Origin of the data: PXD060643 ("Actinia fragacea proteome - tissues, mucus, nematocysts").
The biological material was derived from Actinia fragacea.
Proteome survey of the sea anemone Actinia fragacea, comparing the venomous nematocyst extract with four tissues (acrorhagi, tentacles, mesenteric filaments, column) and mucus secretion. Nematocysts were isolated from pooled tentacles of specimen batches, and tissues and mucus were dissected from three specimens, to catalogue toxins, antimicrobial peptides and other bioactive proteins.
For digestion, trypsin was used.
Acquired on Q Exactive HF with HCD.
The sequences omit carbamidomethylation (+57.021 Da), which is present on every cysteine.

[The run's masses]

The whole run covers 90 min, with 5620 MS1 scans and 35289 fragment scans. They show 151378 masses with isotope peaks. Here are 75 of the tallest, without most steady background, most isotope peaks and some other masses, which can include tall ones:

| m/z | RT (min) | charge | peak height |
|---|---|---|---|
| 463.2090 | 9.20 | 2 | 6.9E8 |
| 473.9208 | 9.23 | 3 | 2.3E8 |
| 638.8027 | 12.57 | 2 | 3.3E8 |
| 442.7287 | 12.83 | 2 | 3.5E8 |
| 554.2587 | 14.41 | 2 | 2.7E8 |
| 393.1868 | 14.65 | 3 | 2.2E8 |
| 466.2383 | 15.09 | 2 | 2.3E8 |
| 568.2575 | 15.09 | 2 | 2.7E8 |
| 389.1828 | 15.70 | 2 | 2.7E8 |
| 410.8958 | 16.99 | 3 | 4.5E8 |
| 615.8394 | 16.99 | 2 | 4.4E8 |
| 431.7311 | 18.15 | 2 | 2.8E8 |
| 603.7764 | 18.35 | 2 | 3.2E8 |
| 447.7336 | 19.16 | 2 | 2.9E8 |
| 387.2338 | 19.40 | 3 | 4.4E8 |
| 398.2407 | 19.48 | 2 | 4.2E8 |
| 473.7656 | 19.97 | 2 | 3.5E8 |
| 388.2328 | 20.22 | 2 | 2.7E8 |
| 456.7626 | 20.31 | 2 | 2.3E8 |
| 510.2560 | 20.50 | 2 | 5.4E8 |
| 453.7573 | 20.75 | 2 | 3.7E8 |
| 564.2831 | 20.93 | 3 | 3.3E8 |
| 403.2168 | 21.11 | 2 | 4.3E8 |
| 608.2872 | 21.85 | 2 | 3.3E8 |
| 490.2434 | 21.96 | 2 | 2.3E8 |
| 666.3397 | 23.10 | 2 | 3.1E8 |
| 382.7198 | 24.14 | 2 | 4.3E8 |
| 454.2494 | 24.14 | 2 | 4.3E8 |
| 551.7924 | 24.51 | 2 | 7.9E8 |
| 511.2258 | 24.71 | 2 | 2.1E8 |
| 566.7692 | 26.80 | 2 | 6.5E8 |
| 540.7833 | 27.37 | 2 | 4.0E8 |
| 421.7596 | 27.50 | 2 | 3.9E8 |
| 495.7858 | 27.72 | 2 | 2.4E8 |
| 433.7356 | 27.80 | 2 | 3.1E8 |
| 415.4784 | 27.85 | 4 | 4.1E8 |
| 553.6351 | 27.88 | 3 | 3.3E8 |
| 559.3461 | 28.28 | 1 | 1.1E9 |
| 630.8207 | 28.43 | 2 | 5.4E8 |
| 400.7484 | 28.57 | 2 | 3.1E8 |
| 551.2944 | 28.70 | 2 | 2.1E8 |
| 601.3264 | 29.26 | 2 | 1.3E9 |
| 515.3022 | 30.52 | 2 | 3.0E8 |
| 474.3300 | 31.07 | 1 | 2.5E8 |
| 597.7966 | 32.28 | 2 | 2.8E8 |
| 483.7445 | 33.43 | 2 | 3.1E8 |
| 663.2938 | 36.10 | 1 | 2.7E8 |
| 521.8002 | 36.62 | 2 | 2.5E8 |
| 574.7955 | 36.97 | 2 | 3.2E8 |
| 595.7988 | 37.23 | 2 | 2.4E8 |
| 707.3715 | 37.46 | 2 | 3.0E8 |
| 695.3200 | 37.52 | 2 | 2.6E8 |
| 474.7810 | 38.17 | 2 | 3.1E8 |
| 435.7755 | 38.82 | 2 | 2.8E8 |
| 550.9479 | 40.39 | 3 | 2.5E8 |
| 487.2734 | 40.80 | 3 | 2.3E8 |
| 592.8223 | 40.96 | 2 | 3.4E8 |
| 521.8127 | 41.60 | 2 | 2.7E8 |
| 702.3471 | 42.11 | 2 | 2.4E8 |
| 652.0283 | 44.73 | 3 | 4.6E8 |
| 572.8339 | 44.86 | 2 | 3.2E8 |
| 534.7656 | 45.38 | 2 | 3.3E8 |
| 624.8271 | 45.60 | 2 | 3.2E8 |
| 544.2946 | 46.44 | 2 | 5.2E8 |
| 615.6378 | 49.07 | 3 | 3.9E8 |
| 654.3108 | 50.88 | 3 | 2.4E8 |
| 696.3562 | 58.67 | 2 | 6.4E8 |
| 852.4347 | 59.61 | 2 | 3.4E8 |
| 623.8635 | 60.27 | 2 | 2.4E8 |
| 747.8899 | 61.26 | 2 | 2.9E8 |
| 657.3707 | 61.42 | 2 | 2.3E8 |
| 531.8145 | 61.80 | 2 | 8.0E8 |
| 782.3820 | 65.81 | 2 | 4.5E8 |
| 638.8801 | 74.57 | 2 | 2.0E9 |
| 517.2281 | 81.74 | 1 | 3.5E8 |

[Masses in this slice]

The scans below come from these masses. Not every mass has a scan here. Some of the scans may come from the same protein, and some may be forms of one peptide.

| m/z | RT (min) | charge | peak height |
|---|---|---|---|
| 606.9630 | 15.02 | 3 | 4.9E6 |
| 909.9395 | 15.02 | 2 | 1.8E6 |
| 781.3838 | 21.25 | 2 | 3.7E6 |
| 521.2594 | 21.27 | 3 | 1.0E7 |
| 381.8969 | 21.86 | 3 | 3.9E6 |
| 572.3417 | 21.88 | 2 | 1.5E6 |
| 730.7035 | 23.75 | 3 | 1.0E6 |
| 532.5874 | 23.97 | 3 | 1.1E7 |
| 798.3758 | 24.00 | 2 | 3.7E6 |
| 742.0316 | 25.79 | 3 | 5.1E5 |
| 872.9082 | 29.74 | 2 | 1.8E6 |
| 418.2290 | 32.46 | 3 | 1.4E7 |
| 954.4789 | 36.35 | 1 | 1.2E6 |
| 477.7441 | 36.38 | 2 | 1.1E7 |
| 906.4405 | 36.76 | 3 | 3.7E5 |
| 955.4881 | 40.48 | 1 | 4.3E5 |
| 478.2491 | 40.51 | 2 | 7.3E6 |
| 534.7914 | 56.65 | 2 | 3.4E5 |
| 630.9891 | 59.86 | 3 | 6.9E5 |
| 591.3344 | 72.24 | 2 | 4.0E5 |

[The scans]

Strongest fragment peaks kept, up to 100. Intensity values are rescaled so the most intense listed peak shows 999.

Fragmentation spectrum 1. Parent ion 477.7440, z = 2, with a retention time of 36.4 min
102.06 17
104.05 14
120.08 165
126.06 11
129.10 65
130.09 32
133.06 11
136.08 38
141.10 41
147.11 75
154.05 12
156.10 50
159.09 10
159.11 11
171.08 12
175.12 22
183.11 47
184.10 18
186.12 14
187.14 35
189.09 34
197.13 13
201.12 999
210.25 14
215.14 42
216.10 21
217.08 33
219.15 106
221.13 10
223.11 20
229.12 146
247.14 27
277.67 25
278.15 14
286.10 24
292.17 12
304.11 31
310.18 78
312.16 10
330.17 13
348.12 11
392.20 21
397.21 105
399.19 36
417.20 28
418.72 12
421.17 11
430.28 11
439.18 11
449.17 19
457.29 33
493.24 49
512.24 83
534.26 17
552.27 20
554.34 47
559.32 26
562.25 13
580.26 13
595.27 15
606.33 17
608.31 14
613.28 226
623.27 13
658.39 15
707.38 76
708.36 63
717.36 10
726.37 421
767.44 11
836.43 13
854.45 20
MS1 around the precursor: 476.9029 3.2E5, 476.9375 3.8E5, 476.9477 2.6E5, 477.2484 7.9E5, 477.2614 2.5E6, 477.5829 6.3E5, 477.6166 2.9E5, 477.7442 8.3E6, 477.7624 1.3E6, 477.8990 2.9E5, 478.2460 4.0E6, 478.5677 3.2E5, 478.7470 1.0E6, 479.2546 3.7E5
Best match: DILTDSYK - firm
Source protein: Translationally-controlled tumor protein homolog (LOC116291963, A0A6P8HQX1, Actinia tenebrosa)
Ions assigned: 201.12 (a2), 726.37 (y6), 613.28 (y5), 229.12 (b2), 397.21 (y3), 512.24 (y4), 310.18 (y2), 147.11 (y1), 129.10 (y1-18), 708.36 (y6-18), 215.14 (int. LT), 136.08 (immonium Y), 187.14 (int. LT-28), 189.09 (int. TD-28), 217.08 (int. TD), 130.09 (y1-17), 304.11 (int. TDS), 417.20 (int. LTDS), 286.10 (int. TDS-18), 595.27 (y5-18), 197.13 (int. LT-18), 330.17 (int. LTD), 292.17 (y2-18), 312.16 (int. LTD-18)

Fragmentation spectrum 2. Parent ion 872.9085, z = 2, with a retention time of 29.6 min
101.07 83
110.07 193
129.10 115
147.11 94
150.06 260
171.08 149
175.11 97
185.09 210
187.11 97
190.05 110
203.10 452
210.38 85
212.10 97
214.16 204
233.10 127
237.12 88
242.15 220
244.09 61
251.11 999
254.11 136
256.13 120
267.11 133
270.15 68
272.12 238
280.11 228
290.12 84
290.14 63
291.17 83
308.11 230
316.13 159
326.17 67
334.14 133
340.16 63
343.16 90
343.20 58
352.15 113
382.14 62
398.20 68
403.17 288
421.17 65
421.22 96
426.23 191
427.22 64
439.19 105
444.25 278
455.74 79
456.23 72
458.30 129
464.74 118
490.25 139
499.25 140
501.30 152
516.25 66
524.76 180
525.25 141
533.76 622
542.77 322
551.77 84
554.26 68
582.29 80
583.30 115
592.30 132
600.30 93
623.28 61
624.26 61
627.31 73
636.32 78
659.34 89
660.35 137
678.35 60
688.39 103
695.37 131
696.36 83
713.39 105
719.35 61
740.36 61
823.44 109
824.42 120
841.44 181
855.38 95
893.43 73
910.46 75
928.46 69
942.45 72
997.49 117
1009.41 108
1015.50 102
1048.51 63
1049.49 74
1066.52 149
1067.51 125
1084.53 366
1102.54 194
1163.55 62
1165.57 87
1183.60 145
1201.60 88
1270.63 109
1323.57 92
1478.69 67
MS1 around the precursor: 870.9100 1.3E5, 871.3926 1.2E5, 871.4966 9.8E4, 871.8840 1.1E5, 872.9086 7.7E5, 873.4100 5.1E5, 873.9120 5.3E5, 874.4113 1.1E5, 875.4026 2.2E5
Best match: HEDLEEYNEQPTLK - tentative
Source protein: Translationally-controlled tumor protein homolog (LOC116291963, A0A6P8HQX1, Actinia tenebrosa), if the peptide is right
Ions assigned: 110.07 (immonium H), 267.11 (b2), 458.30 (y4), 129.10 (y1-18), 147.11 (y1), 101.07 (immonium Q), 382.14 (b3), 624.26 (b5)

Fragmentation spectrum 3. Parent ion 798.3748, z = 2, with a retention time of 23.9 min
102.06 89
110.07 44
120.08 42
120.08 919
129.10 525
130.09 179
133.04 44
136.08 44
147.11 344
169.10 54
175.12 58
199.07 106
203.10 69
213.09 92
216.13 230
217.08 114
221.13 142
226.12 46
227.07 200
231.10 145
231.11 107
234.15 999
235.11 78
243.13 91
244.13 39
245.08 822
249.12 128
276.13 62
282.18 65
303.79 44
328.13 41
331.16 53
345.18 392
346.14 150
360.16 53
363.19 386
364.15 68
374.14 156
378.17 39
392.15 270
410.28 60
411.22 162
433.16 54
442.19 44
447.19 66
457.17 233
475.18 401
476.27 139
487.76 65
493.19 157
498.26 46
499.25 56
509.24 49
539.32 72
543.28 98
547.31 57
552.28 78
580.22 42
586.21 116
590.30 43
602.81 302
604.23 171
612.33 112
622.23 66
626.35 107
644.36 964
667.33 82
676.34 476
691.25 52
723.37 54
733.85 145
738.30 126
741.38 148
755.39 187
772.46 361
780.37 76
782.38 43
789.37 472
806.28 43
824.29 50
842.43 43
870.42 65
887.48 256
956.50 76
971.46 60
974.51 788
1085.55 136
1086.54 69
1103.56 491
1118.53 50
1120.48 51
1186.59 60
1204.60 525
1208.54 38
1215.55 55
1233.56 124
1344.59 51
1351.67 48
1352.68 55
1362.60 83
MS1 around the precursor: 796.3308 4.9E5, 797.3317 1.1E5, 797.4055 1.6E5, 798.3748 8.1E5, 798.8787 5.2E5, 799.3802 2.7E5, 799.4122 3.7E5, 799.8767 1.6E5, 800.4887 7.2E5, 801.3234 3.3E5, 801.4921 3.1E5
Best match: EDFTESDKPAIESK - firm
Source protein: Glutamic acid-rich protein-like (LOC116293607, A0A6P8HPD5, Actinia tenebrosa)
Ions assigned: 234.15 (y2), 644.36 (y6), 120.08 (immonium F), 245.08 (b2), 974.51 (y9), 1204.60 (y11), 129.10 (y1-18), 1103.56 (y10), 676.34 (y12^2+), 789.37 (parent-18^2+), 475.18 (b4-18), 345.18 (y3-18), 363.19 (y3), 772.46 (y7), 147.11 (y1), 602.81 (y11^2+), 392.15 (b3), 887.48 (y8), 216.13 (y2-18), 227.07 (b2-18), 130.09 (y1-17), 604.23 (b5-18), 411.22 (int. PAIE), 493.19 (b4), 374.14 (b3-18), 231.10 (int. TE), 733.85 (y13^2+), 221.13 (int. FT-28), 476.27 (y4), 1085.55 (y10-18), 249.12 (int. FT), 1233.56 (b11), 217.08 (a2), 626.35 (y6-18), 231.11 (int. FT-18), 543.28 (y10-18^2+), 213.09 (int. TE-18), 243.13 (int. IE), 102.06 (a1), 1362.60 (b12), 667.33 (y12-18^2+), 552.28 (y10^2+), 956.50 (y9-18), 203.10 (int. TE-28), 1086.54 (y10-17), 364.15 (a3), 622.23 (b5), 487.76 (y9^2+), 282.18 (int. PAI), 410.28 (int. KPAI), 1186.59 (y11-18), 547.31 (y5), 1352.68 (y12 M+1), 1215.55 (b11-18), 169.10 (int. PA), 433.16 (int. TESD), 360.16 (int. FTE-18), 331.16 (int. SDK), 691.25 (b6-18), 1120.48 (b10), 1344.59 (b12-18), 824.29 (b7), 1351.67 (y12), 498.26 (int. PAIES), 806.28 (b7-18), 244.13 (int. DK), 378.17 (int. FTE)

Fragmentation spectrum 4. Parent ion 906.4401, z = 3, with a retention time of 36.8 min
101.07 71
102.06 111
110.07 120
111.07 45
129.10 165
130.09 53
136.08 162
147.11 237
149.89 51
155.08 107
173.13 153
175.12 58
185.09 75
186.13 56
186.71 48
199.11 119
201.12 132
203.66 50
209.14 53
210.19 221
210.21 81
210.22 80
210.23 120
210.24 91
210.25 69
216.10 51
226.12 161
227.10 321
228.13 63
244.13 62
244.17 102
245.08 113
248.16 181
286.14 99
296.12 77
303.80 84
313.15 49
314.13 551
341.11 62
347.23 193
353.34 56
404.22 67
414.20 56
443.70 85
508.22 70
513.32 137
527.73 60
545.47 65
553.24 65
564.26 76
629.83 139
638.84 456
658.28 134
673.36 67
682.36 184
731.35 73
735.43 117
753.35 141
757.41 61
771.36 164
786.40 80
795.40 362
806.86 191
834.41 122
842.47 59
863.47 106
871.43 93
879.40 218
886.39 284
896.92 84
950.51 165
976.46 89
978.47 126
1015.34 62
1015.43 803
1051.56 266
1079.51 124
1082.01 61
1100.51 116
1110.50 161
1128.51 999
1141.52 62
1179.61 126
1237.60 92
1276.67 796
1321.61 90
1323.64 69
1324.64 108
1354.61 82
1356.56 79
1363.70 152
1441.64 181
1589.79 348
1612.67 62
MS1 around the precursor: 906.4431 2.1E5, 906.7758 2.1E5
Best match: no reliable match

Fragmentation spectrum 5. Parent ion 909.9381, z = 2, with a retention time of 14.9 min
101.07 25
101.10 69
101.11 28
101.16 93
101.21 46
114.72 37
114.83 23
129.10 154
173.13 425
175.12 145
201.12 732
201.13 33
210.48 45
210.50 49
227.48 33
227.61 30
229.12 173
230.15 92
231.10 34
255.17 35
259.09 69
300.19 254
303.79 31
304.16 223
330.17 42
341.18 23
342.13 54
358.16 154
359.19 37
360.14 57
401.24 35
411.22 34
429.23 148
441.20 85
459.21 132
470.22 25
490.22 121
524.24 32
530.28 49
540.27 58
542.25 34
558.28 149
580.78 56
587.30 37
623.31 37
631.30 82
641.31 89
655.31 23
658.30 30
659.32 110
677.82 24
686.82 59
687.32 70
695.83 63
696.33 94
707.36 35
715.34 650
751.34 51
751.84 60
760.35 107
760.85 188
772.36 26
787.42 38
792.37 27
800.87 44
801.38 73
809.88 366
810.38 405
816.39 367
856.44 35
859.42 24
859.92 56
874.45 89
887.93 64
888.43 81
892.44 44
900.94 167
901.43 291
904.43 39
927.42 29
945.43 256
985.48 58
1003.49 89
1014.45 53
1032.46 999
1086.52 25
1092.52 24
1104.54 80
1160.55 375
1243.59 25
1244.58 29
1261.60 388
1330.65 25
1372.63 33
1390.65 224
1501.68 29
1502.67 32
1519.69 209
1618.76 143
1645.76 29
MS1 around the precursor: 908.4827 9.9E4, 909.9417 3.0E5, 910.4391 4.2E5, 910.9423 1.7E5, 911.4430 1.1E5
Best match: TVVEETKSETPQGEER - firm
Source protein: Glutamic acid-rich protein-like (LOC116293607, A0A6P8HPD5, Actinia tenebrosa)
Ions assigned: 1032.46 (y9), 201.12 (b2), 715.34 (y6), 173.13 (a2), 810.38 (y14^2+ M+1), 1261.60 (y11), 1160.55 (y10), 816.39 (y7), 809.88 (y14^2+), 901.43 (parent-17^2+), 945.43 (y8), 300.19 (b3), 1390.65 (y12), 304.16 (y2), 1519.69 (y13), 760.85 (y13^2+ M+1), 229.12 (int. VE), 900.94 (parent-18^2+), 358.16 (int. VEE), 558.28 (b5), 429.23 (b4), 175.12 (y1), 1618.76 (y14), 459.21 (int. VEET), 490.22 (y4), 659.32 (b6), 760.35 (y13^2+), 696.33 (y12^2+ M+1), 230.15 (int. TK), 641.31 (b6-18), 874.45 (b8), 1003.49 (b9), 631.30 (y11^2+), 1104.54 (b10), 801.38 (y14-17^2+), 687.32 (y12-18^2+ M+1), 259.09 (int. EE), 695.83 (y12^2+), 751.84 (y13-18^2+ M+1), 686.82 (y12-18^2+), 985.48 (b9-18), 540.27 (b5-18), 360.14 (int. EET), 580.78 (y10^2+), 342.13 (int. EET-18), 1014.45 (y9-18), 751.34 (y13-18^2+), 530.28 (a5), 800.87 (y14-18^2+), 787.42 (b7), 359.19 (int. ETK), 401.24 (a4), 856.44 (b8-18), 231.10 (int. ET), 411.22 (b4-18), 1372.63 (y12-18), 1502.67 (y13-17), 1501.68 (y13-18), 927.42 (y8-18), 1244.58 (y11-17), 101.11 (immonium K), 101.07 (immonium Q), 1243.59 (y11-18), 859.42 (y15^2+), 341.18 (int. ETK-18)

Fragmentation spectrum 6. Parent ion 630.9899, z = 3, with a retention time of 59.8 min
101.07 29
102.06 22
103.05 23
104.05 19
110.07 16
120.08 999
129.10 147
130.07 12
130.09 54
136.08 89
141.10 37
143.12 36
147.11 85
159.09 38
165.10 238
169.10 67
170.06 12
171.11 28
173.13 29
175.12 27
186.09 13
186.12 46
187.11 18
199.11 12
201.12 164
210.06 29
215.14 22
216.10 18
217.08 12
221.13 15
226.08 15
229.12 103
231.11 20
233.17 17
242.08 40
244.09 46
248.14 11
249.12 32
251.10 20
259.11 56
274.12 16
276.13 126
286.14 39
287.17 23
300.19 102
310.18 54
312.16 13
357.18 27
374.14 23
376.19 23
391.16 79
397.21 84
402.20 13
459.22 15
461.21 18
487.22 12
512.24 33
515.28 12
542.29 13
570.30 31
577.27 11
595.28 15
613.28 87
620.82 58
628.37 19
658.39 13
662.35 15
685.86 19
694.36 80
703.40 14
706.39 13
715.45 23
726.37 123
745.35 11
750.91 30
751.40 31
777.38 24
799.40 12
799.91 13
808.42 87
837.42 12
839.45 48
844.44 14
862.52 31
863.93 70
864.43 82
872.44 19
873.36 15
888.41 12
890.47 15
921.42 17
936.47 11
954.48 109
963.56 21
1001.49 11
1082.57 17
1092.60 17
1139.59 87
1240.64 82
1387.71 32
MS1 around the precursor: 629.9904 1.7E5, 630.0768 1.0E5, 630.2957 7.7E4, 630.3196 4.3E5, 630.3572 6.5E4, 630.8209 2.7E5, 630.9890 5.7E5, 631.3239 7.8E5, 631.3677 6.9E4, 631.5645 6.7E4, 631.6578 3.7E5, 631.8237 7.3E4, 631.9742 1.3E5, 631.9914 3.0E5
Relative to scan 1, the neutral mass is about 936.47 Da heavier. Shared peaks include that scan's y1, y2, y3, y4, y5 and y6.
Best match: FQDIFTGKDILTDSYK - firm
Source protein: Translationally-controlled tumor protein homolog (LOC116291963, A0A6P8HQX1, Actinia tenebrosa)
Ions assigned: 120.08 (immonium F), 201.12 (int. DI-28), 129.10 (y1-18), 276.13 (b2), 726.37 (y6), 954.48 (y8), 229.12 (int. DI), 136.08 (immonium Y), 808.42 (y14^2+), 613.28 (y5), 1139.59 (y10), 147.11 (y1), 397.21 (y3), 1240.64 (y11), 694.36 (y12^2+), 391.16 (b3), 620.82 (y11^2+), 259.11 (b2-17), 310.18 (y2), 130.09 (y1-17), 839.45 (y7), 186.12 (int. GK), 244.09 (int. QD), 512.24 (y4), 249.12 (int. FT), 1387.71 (y12), 570.30 (y10^2+), 751.40 (y13^2+ M+1), 750.91 (y13^2+), 101.07 (immonium Q), 357.18 (int. QDI), 374.14 (b3-17), 287.17 (int. TGK), 376.19 (int. DIF), 215.14 (int. LT), 251.10 (int. SY), 231.11 (int. FT-18), 872.44 (y15^2+), 216.10 (int. QD-28), 1082.57 (y9), 221.13 (int. FT-28), 402.20 (int. TGKD), 799.40 (y14-18^2+), 217.08 (int. TD), 199.11 (y3^2+), 487.22 (b4-17), 936.47 (y8-18), 248.14 (a2)

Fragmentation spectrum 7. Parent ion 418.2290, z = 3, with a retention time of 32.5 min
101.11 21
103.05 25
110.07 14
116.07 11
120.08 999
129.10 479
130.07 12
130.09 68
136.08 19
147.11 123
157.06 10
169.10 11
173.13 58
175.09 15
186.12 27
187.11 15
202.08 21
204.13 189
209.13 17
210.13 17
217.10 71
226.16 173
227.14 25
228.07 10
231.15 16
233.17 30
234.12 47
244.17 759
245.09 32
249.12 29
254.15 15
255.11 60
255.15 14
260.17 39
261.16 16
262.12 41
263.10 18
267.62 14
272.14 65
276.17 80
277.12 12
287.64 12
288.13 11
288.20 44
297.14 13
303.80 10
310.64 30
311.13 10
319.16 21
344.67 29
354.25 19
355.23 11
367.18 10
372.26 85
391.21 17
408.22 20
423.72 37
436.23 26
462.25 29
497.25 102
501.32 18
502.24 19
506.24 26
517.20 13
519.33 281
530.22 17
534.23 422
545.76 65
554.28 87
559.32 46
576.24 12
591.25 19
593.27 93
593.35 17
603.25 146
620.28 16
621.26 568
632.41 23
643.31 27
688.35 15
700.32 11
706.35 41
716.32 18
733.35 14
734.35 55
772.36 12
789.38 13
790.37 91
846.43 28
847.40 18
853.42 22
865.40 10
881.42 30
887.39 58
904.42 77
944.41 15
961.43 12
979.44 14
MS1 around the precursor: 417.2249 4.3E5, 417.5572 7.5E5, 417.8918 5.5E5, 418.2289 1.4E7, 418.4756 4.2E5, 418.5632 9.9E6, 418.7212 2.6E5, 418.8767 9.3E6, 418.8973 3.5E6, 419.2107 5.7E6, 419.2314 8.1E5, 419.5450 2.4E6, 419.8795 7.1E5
Best match: DRFDSIFKPK - firm
Source protein: Translationally-controlled tumor protein homolog (LOC116291963, A0A6P8HQX1, Actinia tenebrosa)
Ions assigned: 120.08 (immonium F), 244.17 (y2), 621.26 (b5), 129.10 (y1-18), 534.23 (b4), 519.33 (y4), 226.16 (y2-18), 603.25 (b5-18), 147.11 (y1), 593.27 (a5), 372.26 (y3), 276.17 (int. FK), 130.09 (y1-17), 272.14 (b2), 255.11 (b2-17), 734.35 (b6), 706.35 (a6), 260.17 (y4^2+), 881.42 (b7), 233.17 (int. IF-28), 506.24 (a4), 227.14 (y2-17), 632.41 (y5), 853.42 (a7), 101.11 (immonium K), 354.25 (y3-18), 263.10 (int. FD), 501.32 (y4-18), 391.21 (a3), 261.16 (int. IF), 267.62 (b4^2+), 517.20 (b4-17), 355.23 (y3-17), 311.13 (b5^2+)

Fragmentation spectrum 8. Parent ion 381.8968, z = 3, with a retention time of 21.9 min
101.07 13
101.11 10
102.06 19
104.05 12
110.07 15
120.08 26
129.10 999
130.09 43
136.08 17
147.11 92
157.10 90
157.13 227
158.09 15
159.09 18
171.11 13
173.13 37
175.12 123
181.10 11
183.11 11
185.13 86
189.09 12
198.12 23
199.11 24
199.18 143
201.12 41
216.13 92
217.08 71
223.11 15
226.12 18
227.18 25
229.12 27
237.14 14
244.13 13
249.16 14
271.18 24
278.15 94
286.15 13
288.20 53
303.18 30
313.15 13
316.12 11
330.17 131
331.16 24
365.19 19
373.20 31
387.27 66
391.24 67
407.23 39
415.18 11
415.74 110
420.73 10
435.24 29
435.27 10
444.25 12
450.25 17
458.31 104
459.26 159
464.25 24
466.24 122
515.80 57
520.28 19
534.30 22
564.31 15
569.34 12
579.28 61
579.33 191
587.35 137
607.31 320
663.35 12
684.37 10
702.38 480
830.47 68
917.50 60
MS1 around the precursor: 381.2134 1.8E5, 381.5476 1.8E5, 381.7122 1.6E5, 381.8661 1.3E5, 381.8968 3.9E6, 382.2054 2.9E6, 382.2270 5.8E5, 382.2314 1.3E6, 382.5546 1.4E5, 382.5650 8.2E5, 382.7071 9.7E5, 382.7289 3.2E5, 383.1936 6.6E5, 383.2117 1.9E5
Best match: ILSKDEAVLR - firm
Source protein: Fumarylacetoacetase (LOC116295459, A0A6P8HUT2, Actinia tenebrosa)
Ions assigned: 702.38 (y6), 459.26 (y8^2+), 199.18 (a2), 587.35 (y5), 175.12 (y1), 415.74 (y7^2+), 458.31 (y4), 830.47 (y7), 387.27 (y3), 917.50 (y8), 515.80 (y9^2+), 288.20 (y2), 407.23 (y7-17^2+), 227.18 (b2), 331.16 (int. SKD), 271.18 (y2-17), 102.06 (immonium E), 450.25 (y8-18^2+), 158.09 (y1-17), 313.15 (int. SKD-18), 569.34 (y5-18), 444.25 (int. LSKD), 415.18 (int. DEAV), 316.12 (int. DEA), 101.11 (immonium K), 684.37 (y6-18)

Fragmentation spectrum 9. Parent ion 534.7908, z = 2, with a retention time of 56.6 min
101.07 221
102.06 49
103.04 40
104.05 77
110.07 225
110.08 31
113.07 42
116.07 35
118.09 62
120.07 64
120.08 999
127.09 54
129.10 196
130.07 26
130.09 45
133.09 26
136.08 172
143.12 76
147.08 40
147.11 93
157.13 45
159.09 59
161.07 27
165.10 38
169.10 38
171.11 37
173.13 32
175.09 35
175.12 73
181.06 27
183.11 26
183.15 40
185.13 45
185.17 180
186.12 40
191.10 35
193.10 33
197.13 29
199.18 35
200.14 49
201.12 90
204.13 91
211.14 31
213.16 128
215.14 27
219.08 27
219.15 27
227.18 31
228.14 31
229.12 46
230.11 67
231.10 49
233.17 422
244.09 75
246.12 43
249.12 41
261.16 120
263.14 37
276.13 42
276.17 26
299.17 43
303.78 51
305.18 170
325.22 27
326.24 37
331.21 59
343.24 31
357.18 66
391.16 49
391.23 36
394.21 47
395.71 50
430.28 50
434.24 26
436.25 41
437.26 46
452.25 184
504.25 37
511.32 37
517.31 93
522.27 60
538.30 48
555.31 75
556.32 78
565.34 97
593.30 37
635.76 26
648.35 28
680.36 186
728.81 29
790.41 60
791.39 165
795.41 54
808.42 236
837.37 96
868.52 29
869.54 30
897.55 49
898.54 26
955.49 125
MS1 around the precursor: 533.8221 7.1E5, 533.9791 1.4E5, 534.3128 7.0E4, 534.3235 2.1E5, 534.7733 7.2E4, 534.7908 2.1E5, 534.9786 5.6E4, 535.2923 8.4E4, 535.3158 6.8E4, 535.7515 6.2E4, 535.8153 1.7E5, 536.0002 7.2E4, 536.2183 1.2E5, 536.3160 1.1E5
Best match: LFQDIFTGK - firm
Source protein: Translationally-controlled tumor protein homolog (LOC116291963, A0A6P8HQX1, Actinia tenebrosa)
Ions assigned: 120.08 (immonium F), 233.17 (a2), 808.42 (y7), 101.07 (immonium Q), 129.10 (y1-18), 680.36 (y6), 452.25 (y4), 305.18 (y3), 791.39 (y7-17), 955.49 (y8), 261.16 (b2), 565.34 (y5), 147.11 (y1), 204.13 (y2), 201.12 (int. DI-28), 244.09 (int. QD), 357.18 (int. QDI), 790.41 (y7-18), 395.71 (y7-18^2+), 391.16 (int. FQD), 229.12 (int. DI), 130.09 (y1-17), 276.13 (int. FQ), 249.12 (int. FT), 186.12 (y2-18), 504.25 (b4), 434.24 (y4-18)

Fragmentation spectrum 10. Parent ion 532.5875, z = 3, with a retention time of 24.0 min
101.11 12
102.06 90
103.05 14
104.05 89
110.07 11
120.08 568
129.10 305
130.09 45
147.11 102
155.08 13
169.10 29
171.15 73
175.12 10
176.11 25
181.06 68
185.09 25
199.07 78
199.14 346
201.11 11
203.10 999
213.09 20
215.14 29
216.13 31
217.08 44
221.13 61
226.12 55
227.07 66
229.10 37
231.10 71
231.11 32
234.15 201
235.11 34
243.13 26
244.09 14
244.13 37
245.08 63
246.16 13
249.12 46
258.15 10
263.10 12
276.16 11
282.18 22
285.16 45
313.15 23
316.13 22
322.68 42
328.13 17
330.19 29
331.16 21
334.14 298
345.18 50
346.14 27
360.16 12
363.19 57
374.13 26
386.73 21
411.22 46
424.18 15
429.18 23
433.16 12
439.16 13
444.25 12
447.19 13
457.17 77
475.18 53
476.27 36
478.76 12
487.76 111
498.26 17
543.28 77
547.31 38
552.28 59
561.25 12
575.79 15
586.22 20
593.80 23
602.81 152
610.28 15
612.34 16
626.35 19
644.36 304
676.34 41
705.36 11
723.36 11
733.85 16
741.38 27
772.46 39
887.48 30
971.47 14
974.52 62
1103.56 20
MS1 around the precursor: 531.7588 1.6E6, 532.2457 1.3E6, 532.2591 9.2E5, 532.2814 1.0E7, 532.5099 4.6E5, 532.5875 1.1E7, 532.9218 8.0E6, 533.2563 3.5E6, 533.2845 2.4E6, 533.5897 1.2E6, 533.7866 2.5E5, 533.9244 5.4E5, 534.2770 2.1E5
The same neutral mass as scan 3, at another charge and at about the same time. Recurring here: scan 3's y8, y9, y9^2+, y10, y10^2+, y11^2+, y12^2+ and y13^2+.
Best match: EDFTESDKPAIESK - firm
Source protein: Glutamic acid-rich protein-like (LOC116293607, A0A6P8HPD5, Actinia tenebrosa)
Ions assigned: 203.10 (int. TE-28), 120.08 (immonium F), 129.10 (y1-18), 644.36 (y6), 234.15 (y2), 602.81 (y11^2+), 487.76 (y9^2+), 147.11 (y1), 102.06 (a1), 543.28 (y10-18^2+), 231.10 (int. TE), 227.07 (b2-18), 245.08 (b2), 974.52 (y9), 221.13 (int. FT-28), 552.28 (y10^2+), 363.19 (y3), 475.18 (b4-18), 345.18 (y3-18), 411.22 (int. PAIE), 249.12 (int. FT), 130.09 (y1-17), 217.08 (a2), 322.68 (y6^2+), 676.34 (y12^2+), 772.46 (y7), 547.31 (y5), 244.13 (int. DK), 476.27 (y4), 235.11 (int. DF-28), 231.11 (int. FT-18), 216.13 (y2-18), 887.48 (y8), 169.10 (int. PA), 215.14 (int. IE-28), 374.13 (b3-18), 243.13 (int. IE), 313.15 (int. SDK-18), 593.80 (y11-18^2+), 282.18 (int. PAI), 386.73 (y7^2+), 331.16 (int. SDK), 213.09 (int. TE-18), 1103.56 (y10), 626.35 (y6-18), 498.26 (int. PAIES), 733.85 (y13^2+), 101.11 (immonium K), 478.76 (y9-18^2+), 433.16 (int. TESD), 444.25 (y8^2+), 263.10 (int. DF)

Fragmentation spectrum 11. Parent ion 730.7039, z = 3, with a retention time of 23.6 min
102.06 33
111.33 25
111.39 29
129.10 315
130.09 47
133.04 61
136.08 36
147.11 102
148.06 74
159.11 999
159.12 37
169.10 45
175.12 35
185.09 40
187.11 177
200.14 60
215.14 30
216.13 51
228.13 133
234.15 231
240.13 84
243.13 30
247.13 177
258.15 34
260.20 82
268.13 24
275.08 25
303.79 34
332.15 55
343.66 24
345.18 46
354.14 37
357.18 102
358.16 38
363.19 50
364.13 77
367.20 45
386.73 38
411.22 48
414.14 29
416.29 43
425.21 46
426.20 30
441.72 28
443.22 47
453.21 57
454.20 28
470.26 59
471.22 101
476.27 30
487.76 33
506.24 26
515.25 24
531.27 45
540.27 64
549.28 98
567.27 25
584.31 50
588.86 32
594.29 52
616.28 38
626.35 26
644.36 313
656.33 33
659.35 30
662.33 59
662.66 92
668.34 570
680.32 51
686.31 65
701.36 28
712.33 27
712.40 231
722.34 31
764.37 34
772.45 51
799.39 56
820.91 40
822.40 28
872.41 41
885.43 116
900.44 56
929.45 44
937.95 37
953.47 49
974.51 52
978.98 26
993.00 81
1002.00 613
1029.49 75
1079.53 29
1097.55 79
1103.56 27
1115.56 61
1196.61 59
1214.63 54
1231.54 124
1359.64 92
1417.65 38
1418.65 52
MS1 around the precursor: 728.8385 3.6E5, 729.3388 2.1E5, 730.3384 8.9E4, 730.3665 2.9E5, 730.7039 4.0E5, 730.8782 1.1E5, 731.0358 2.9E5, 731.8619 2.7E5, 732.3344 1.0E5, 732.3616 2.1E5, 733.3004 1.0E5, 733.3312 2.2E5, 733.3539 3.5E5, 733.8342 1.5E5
Best match: SVPSTREDLTESDKPAIESK at M+1 - firm
Source protein: Glutamic acid-rich protein-like (LOC116293607, A0A6P8HPD5, Actinia tenebrosa)
Ions assigned: 159.11 (a2), 1002.00 (y18^2+), 668.34 (y18^3+), 129.10 (y1-18), 644.36 (y6), 234.15 (y2), 187.11 (b2), 147.11 (y1), 993.00 (y18-18^2+), 686.31 (int. PSTRED), 1418.65 (b13 M+1), 974.51 (y9), 594.29 (y11-17^2+), 216.13 (y2-18), 772.45 (y7), 363.19 (y3), 953.47 (y17^2+), 411.22 (int. PAIE), 130.09 (y1-17), 345.18 (y3-18), 169.10 (b2-18), 872.41 (b8), 386.73 (y7^2+), 1417.65 (b13), 358.16 (int. EDL), 764.37 (b14-18^2+), 487.76 (y9^2+), 102.06 (immonium E), 659.35 (y12^2+), 476.27 (y4), 701.36 (y19^3+), 1103.56 (y10), 626.35 (y6-18)

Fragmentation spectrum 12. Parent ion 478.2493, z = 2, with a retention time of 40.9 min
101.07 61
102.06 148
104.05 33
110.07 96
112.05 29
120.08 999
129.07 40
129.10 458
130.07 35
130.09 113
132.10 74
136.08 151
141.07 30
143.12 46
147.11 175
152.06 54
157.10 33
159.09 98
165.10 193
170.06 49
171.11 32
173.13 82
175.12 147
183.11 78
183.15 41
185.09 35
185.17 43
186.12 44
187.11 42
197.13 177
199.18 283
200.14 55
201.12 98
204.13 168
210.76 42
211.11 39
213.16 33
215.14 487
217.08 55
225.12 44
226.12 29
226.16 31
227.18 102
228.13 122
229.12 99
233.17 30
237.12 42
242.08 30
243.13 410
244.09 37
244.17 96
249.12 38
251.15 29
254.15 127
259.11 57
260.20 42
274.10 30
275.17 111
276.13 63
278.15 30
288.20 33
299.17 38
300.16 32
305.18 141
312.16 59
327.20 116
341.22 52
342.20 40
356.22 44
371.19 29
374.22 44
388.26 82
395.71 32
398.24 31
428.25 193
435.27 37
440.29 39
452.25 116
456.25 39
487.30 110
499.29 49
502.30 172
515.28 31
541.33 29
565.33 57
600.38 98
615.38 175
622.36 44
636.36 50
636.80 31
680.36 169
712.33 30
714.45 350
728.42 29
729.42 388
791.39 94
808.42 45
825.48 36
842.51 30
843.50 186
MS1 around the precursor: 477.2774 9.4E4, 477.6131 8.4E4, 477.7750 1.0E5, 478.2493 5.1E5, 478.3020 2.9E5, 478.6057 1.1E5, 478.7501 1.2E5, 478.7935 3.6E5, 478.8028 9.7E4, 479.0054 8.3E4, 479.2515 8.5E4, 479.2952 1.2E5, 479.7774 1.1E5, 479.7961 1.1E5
Relative to scan 9, the neutral mass is about 113.08 Da lighter. The peaks in common include scan 9's y1, y2, y3, y4, y5, y6 and y7.
Best match: FQDIFTGK - firm
Source protein: Translationally-controlled tumor protein homolog (LOC116291963, A0A6P8HQX1, Actinia tenebrosa)
Ions assigned: 120.08 (immonium F), 129.10 (y1-18), 147.11 (y1), 680.36 (y6), 204.13 (y2), 305.18 (y3), 452.25 (y4), 130.09 (y1-17), 791.39 (y7-17), 276.13 (b2), 101.07 (immonium Q), 565.33 (y5), 259.11 (b2-17), 808.42 (y7), 186.12 (y2-18), 187.11 (y2-17), 395.71 (y7-18^2+)

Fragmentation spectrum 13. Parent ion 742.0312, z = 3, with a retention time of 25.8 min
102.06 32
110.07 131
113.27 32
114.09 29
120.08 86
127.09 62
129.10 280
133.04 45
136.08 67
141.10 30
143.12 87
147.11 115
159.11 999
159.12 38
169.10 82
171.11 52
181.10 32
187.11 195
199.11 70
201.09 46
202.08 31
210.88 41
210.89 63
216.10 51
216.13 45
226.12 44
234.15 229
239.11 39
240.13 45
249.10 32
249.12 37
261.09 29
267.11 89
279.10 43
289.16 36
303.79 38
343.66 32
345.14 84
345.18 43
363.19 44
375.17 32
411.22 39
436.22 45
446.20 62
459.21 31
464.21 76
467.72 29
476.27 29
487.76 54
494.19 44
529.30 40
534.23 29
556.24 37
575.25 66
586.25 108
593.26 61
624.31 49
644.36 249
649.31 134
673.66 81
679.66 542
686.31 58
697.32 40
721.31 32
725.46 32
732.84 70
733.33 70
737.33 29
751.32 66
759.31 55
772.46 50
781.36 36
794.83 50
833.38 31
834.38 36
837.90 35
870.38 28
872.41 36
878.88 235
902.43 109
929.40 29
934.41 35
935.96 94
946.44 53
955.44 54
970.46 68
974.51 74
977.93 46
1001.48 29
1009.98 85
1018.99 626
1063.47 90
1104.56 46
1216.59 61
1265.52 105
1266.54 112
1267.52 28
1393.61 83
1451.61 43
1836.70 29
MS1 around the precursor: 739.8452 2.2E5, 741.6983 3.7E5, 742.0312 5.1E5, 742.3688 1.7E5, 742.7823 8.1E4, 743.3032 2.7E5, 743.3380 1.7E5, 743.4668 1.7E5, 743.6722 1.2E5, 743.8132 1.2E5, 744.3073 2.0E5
Best match: SVPSTREDFTESDKPAIESK at M+1 - firm
Source protein: Glutamic acid-rich protein-like (LOC116293607, A0A6P8HPD5, Actinia tenebrosa)
Ions assigned: 159.11 (a2), 1018.99 (y18^2+), 679.66 (y18^3+), 129.10 (y1-18), 644.36 (y6), 234.15 (y2), 187.11 (b2), 147.11 (y1), 120.08 (immonium F), 1009.98 (y18-18^2+), 169.10 (b2-18), 974.51 (y9), 970.46 (y17^2+), 686.31 (int. PSTRED), 487.76 (y9^2+), 772.46 (y7), 216.13 (y2-18), 363.19 (y3), 345.18 (y3-18), 529.30 (y5-18), 411.22 (int. PAIE), 781.36 (b14-18^2+), 872.41 (b8), 102.06 (immonium E), 1001.48 (b9-18), 476.27 (y4)

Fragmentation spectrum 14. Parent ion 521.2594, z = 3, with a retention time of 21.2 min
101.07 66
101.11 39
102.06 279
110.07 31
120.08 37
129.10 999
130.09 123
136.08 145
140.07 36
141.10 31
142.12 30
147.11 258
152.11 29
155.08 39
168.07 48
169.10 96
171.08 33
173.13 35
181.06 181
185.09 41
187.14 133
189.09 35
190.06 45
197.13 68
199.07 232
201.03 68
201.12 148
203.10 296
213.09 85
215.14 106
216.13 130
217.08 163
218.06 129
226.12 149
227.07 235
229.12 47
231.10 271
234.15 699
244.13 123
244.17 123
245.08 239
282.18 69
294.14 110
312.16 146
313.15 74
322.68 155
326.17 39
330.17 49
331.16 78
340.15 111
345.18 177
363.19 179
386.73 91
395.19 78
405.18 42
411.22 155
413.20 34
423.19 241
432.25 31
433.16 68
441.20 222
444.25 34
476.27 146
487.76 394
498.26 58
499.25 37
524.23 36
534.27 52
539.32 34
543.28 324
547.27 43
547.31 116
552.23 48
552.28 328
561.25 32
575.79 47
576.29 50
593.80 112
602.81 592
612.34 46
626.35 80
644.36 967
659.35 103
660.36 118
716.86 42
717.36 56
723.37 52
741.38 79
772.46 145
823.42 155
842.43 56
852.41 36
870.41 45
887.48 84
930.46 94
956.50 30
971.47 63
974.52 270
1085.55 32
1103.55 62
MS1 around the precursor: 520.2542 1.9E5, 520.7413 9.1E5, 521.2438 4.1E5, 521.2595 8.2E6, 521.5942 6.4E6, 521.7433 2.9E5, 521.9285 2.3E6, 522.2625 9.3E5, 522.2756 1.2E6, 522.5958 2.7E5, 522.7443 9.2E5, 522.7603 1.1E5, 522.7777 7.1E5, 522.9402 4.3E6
Best match: EDLTESDKPAIESK - firm
Source protein: Glutamic acid-rich protein-like (LOC116293607, A0A6P8HPD5, Actinia tenebrosa)
Ions assigned: 129.10 (y1-18), 644.36 (y6), 234.15 (y2), 602.81 (y11^2+), 487.76 (y9^2+), 552.28 (y10^2+), 543.28 (y10-18^2+), 203.10 (int. TE-28), 102.06 (a1), 231.10 (int. TE), 974.52 (y9), 147.11 (y1), 245.08 (b2), 227.07 (b2-18), 441.20 (b4-18), 363.19 (y3), 345.18 (y3-18), 217.08 (a2), 411.22 (int. PAIE), 322.68 (y6^2+), 201.12 (int. DL-28), 476.27 (y4), 772.46 (y7), 187.14 (int. LT-28), 216.13 (y2-18), 244.13 (int. DK), 130.09 (y1-17), 547.31 (y5), 593.80 (y11-18^2+), 340.15 (b3-18), 215.14 (int. LT), 659.35 (y12^2+), 169.10 (int. PA), 386.73 (y7^2+), 213.09 (int. TE-18), 887.48 (y8), 626.35 (y6-18), 331.16 (int. SDK), 313.15 (int. SDK-18), 282.18 (int. PAI), 433.16 (int. TESD), 197.13 (int. LT-18), 1103.55 (y10), 498.26 (int. PAIES), 717.36 (y13^2+ M+1), 330.17 (a3), 229.12 (int. DL), 716.86 (y13^2+), 101.11 (immonium K), 444.25 (y8^2+), 1085.55 (y10-18), 141.10 (int. PA-28), 956.50 (y9-18)
Probable co-eluting peptide: GCYLDSTPK/2 at m/z 520.74, with 218.06 (b2), 244.17 (y2), 432.25 (y4), 547.27 (y5), 660.36 (y6), 823.42 (y7)

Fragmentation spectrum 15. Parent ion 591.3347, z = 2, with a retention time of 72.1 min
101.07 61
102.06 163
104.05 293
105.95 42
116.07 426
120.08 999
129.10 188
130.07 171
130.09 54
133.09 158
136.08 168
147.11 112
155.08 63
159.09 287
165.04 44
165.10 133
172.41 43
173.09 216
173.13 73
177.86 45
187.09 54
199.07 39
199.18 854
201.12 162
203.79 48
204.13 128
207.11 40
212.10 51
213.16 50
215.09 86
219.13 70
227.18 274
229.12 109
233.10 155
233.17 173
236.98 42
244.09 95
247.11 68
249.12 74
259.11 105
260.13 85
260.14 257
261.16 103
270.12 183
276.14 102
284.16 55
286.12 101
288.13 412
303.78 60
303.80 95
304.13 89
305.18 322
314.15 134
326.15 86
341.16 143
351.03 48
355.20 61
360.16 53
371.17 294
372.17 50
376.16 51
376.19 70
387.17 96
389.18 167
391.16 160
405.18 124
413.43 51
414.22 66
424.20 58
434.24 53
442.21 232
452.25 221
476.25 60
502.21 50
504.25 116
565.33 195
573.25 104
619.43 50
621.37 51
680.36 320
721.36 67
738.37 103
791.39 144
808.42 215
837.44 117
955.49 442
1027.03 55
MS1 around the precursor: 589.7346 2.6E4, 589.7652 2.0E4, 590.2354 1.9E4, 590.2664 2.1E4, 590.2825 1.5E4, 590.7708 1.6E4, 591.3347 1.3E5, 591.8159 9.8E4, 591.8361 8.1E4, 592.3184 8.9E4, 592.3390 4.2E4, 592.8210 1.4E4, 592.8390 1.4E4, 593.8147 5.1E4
Relative to scan 9, the neutral mass is about 113.09 Da heavier. Recurring here: scan 9's y1, y2, y3, y4, y5, y6, y7 and y8.
Best match: LLFQDIFTGK - firm
Source protein: Translationally-controlled tumor protein homolog (LOC116291963, A0A6P8HQX1, Actinia tenebrosa)
Ions assigned: 120.08 (immonium F), 199.18 (a2), 955.49 (y8), 305.18 (y3), 680.36 (y6), 227.18 (b2), 452.25 (y4), 808.42 (y7), 565.33 (y5), 129.10 (y1-18), 391.16 (int. FQD), 791.39 (y7-17), 204.13 (y2), 504.25 (int. LFQD), 147.11 (y1), 376.19 (int. DIF), 101.07 (immonium Q), 130.09 (y1-17), 434.24 (y4-18)

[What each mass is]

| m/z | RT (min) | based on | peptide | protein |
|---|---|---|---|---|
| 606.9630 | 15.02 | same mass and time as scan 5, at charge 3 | TVVEETKSETPQGEER | Glutamic acid-rich protein-like (A0A6P8HPD5) |
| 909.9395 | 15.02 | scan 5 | TVVEETKSETPQGEER | Glutamic acid-rich protein-like (A0A6P8HPD5) |
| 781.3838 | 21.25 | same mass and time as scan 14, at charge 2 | EDLTESDKPAIESK | Glutamic acid-rich protein-like (A0A6P8HPD5) |
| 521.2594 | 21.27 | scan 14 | EDLTESDKPAIESK | Glutamic acid-rich protein-like (A0A6P8HPD5) |
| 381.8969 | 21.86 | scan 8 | ILSKDEAVLR | Fumarylacetoacetase (A0A6P8HUT2) |
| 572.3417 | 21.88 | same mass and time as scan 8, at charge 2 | ILSKDEAVLR | Fumarylacetoacetase (A0A6P8HUT2) |
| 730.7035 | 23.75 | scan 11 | SVPSTREDLTESDKPAIESK at M+1 | Glutamic acid-rich protein-like (A0A6P8HPD5) |
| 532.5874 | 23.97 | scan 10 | EDFTESDKPAIESK | Glutamic acid-rich protein-like (A0A6P8HPD5) |
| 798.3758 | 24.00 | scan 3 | EDFTESDKPAIESK | Glutamic acid-rich protein-like (A0A6P8HPD5) |
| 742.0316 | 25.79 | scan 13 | SVPSTREDFTESDKPAIESK at M+1 | Glutamic acid-rich protein-like (A0A6P8HPD5) |
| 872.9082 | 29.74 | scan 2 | HEDLEEYNEQPTLK (uncertain) | Translationally-controlled tumor protein homolog (A0A6P8HQX1), if the peptide is right |
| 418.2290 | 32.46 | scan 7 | DRFDSIFKPK | Translationally-controlled tumor protein homolog (A0A6P8HQX1) |
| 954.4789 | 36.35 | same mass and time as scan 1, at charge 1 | DILTDSYK | Translationally-controlled tumor protein homolog (A0A6P8HQX1) |
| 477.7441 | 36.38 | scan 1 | DILTDSYK | Translationally-controlled tumor protein homolog (A0A6P8HQX1) |
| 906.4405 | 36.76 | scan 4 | unassigned | - |
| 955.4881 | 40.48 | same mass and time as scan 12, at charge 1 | FQDIFTGK | Translationally-controlled tumor protein homolog (A0A6P8HQX1) |
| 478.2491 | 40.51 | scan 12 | FQDIFTGK | Translationally-controlled tumor protein homolog (A0A6P8HQX1) |
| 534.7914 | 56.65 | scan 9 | LFQDIFTGK | Translationally-controlled tumor protein homolog (A0A6P8HQX1) |
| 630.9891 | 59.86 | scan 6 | FQDIFTGKDILTDSYK | Translationally-controlled tumor protein homolog (A0A6P8HQX1) |
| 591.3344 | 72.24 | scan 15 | LLFQDIFTGK | Translationally-controlled tumor protein homolog (A0A6P8HQX1) |

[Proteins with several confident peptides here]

- Scans 1, 6, 7, 9, 12 and 15: 6 peptides of Translationally-controlled tumor protein homolog (LOC116291963, A0A6P8HQX1, Actinia tenebrosa). These scans cover residues 2-19 and 108-117 of its 179 residues. Scan 2 may belong here too.
- Scans 3, 5, 10, 11, 13 and 14: 5 peptides of Glutamic acid-rich protein-like (LOC116293607, A0A6P8HPD5, Actinia tenebrosa). These scans cover residues 162-197 and 209-228 of its 693 residues.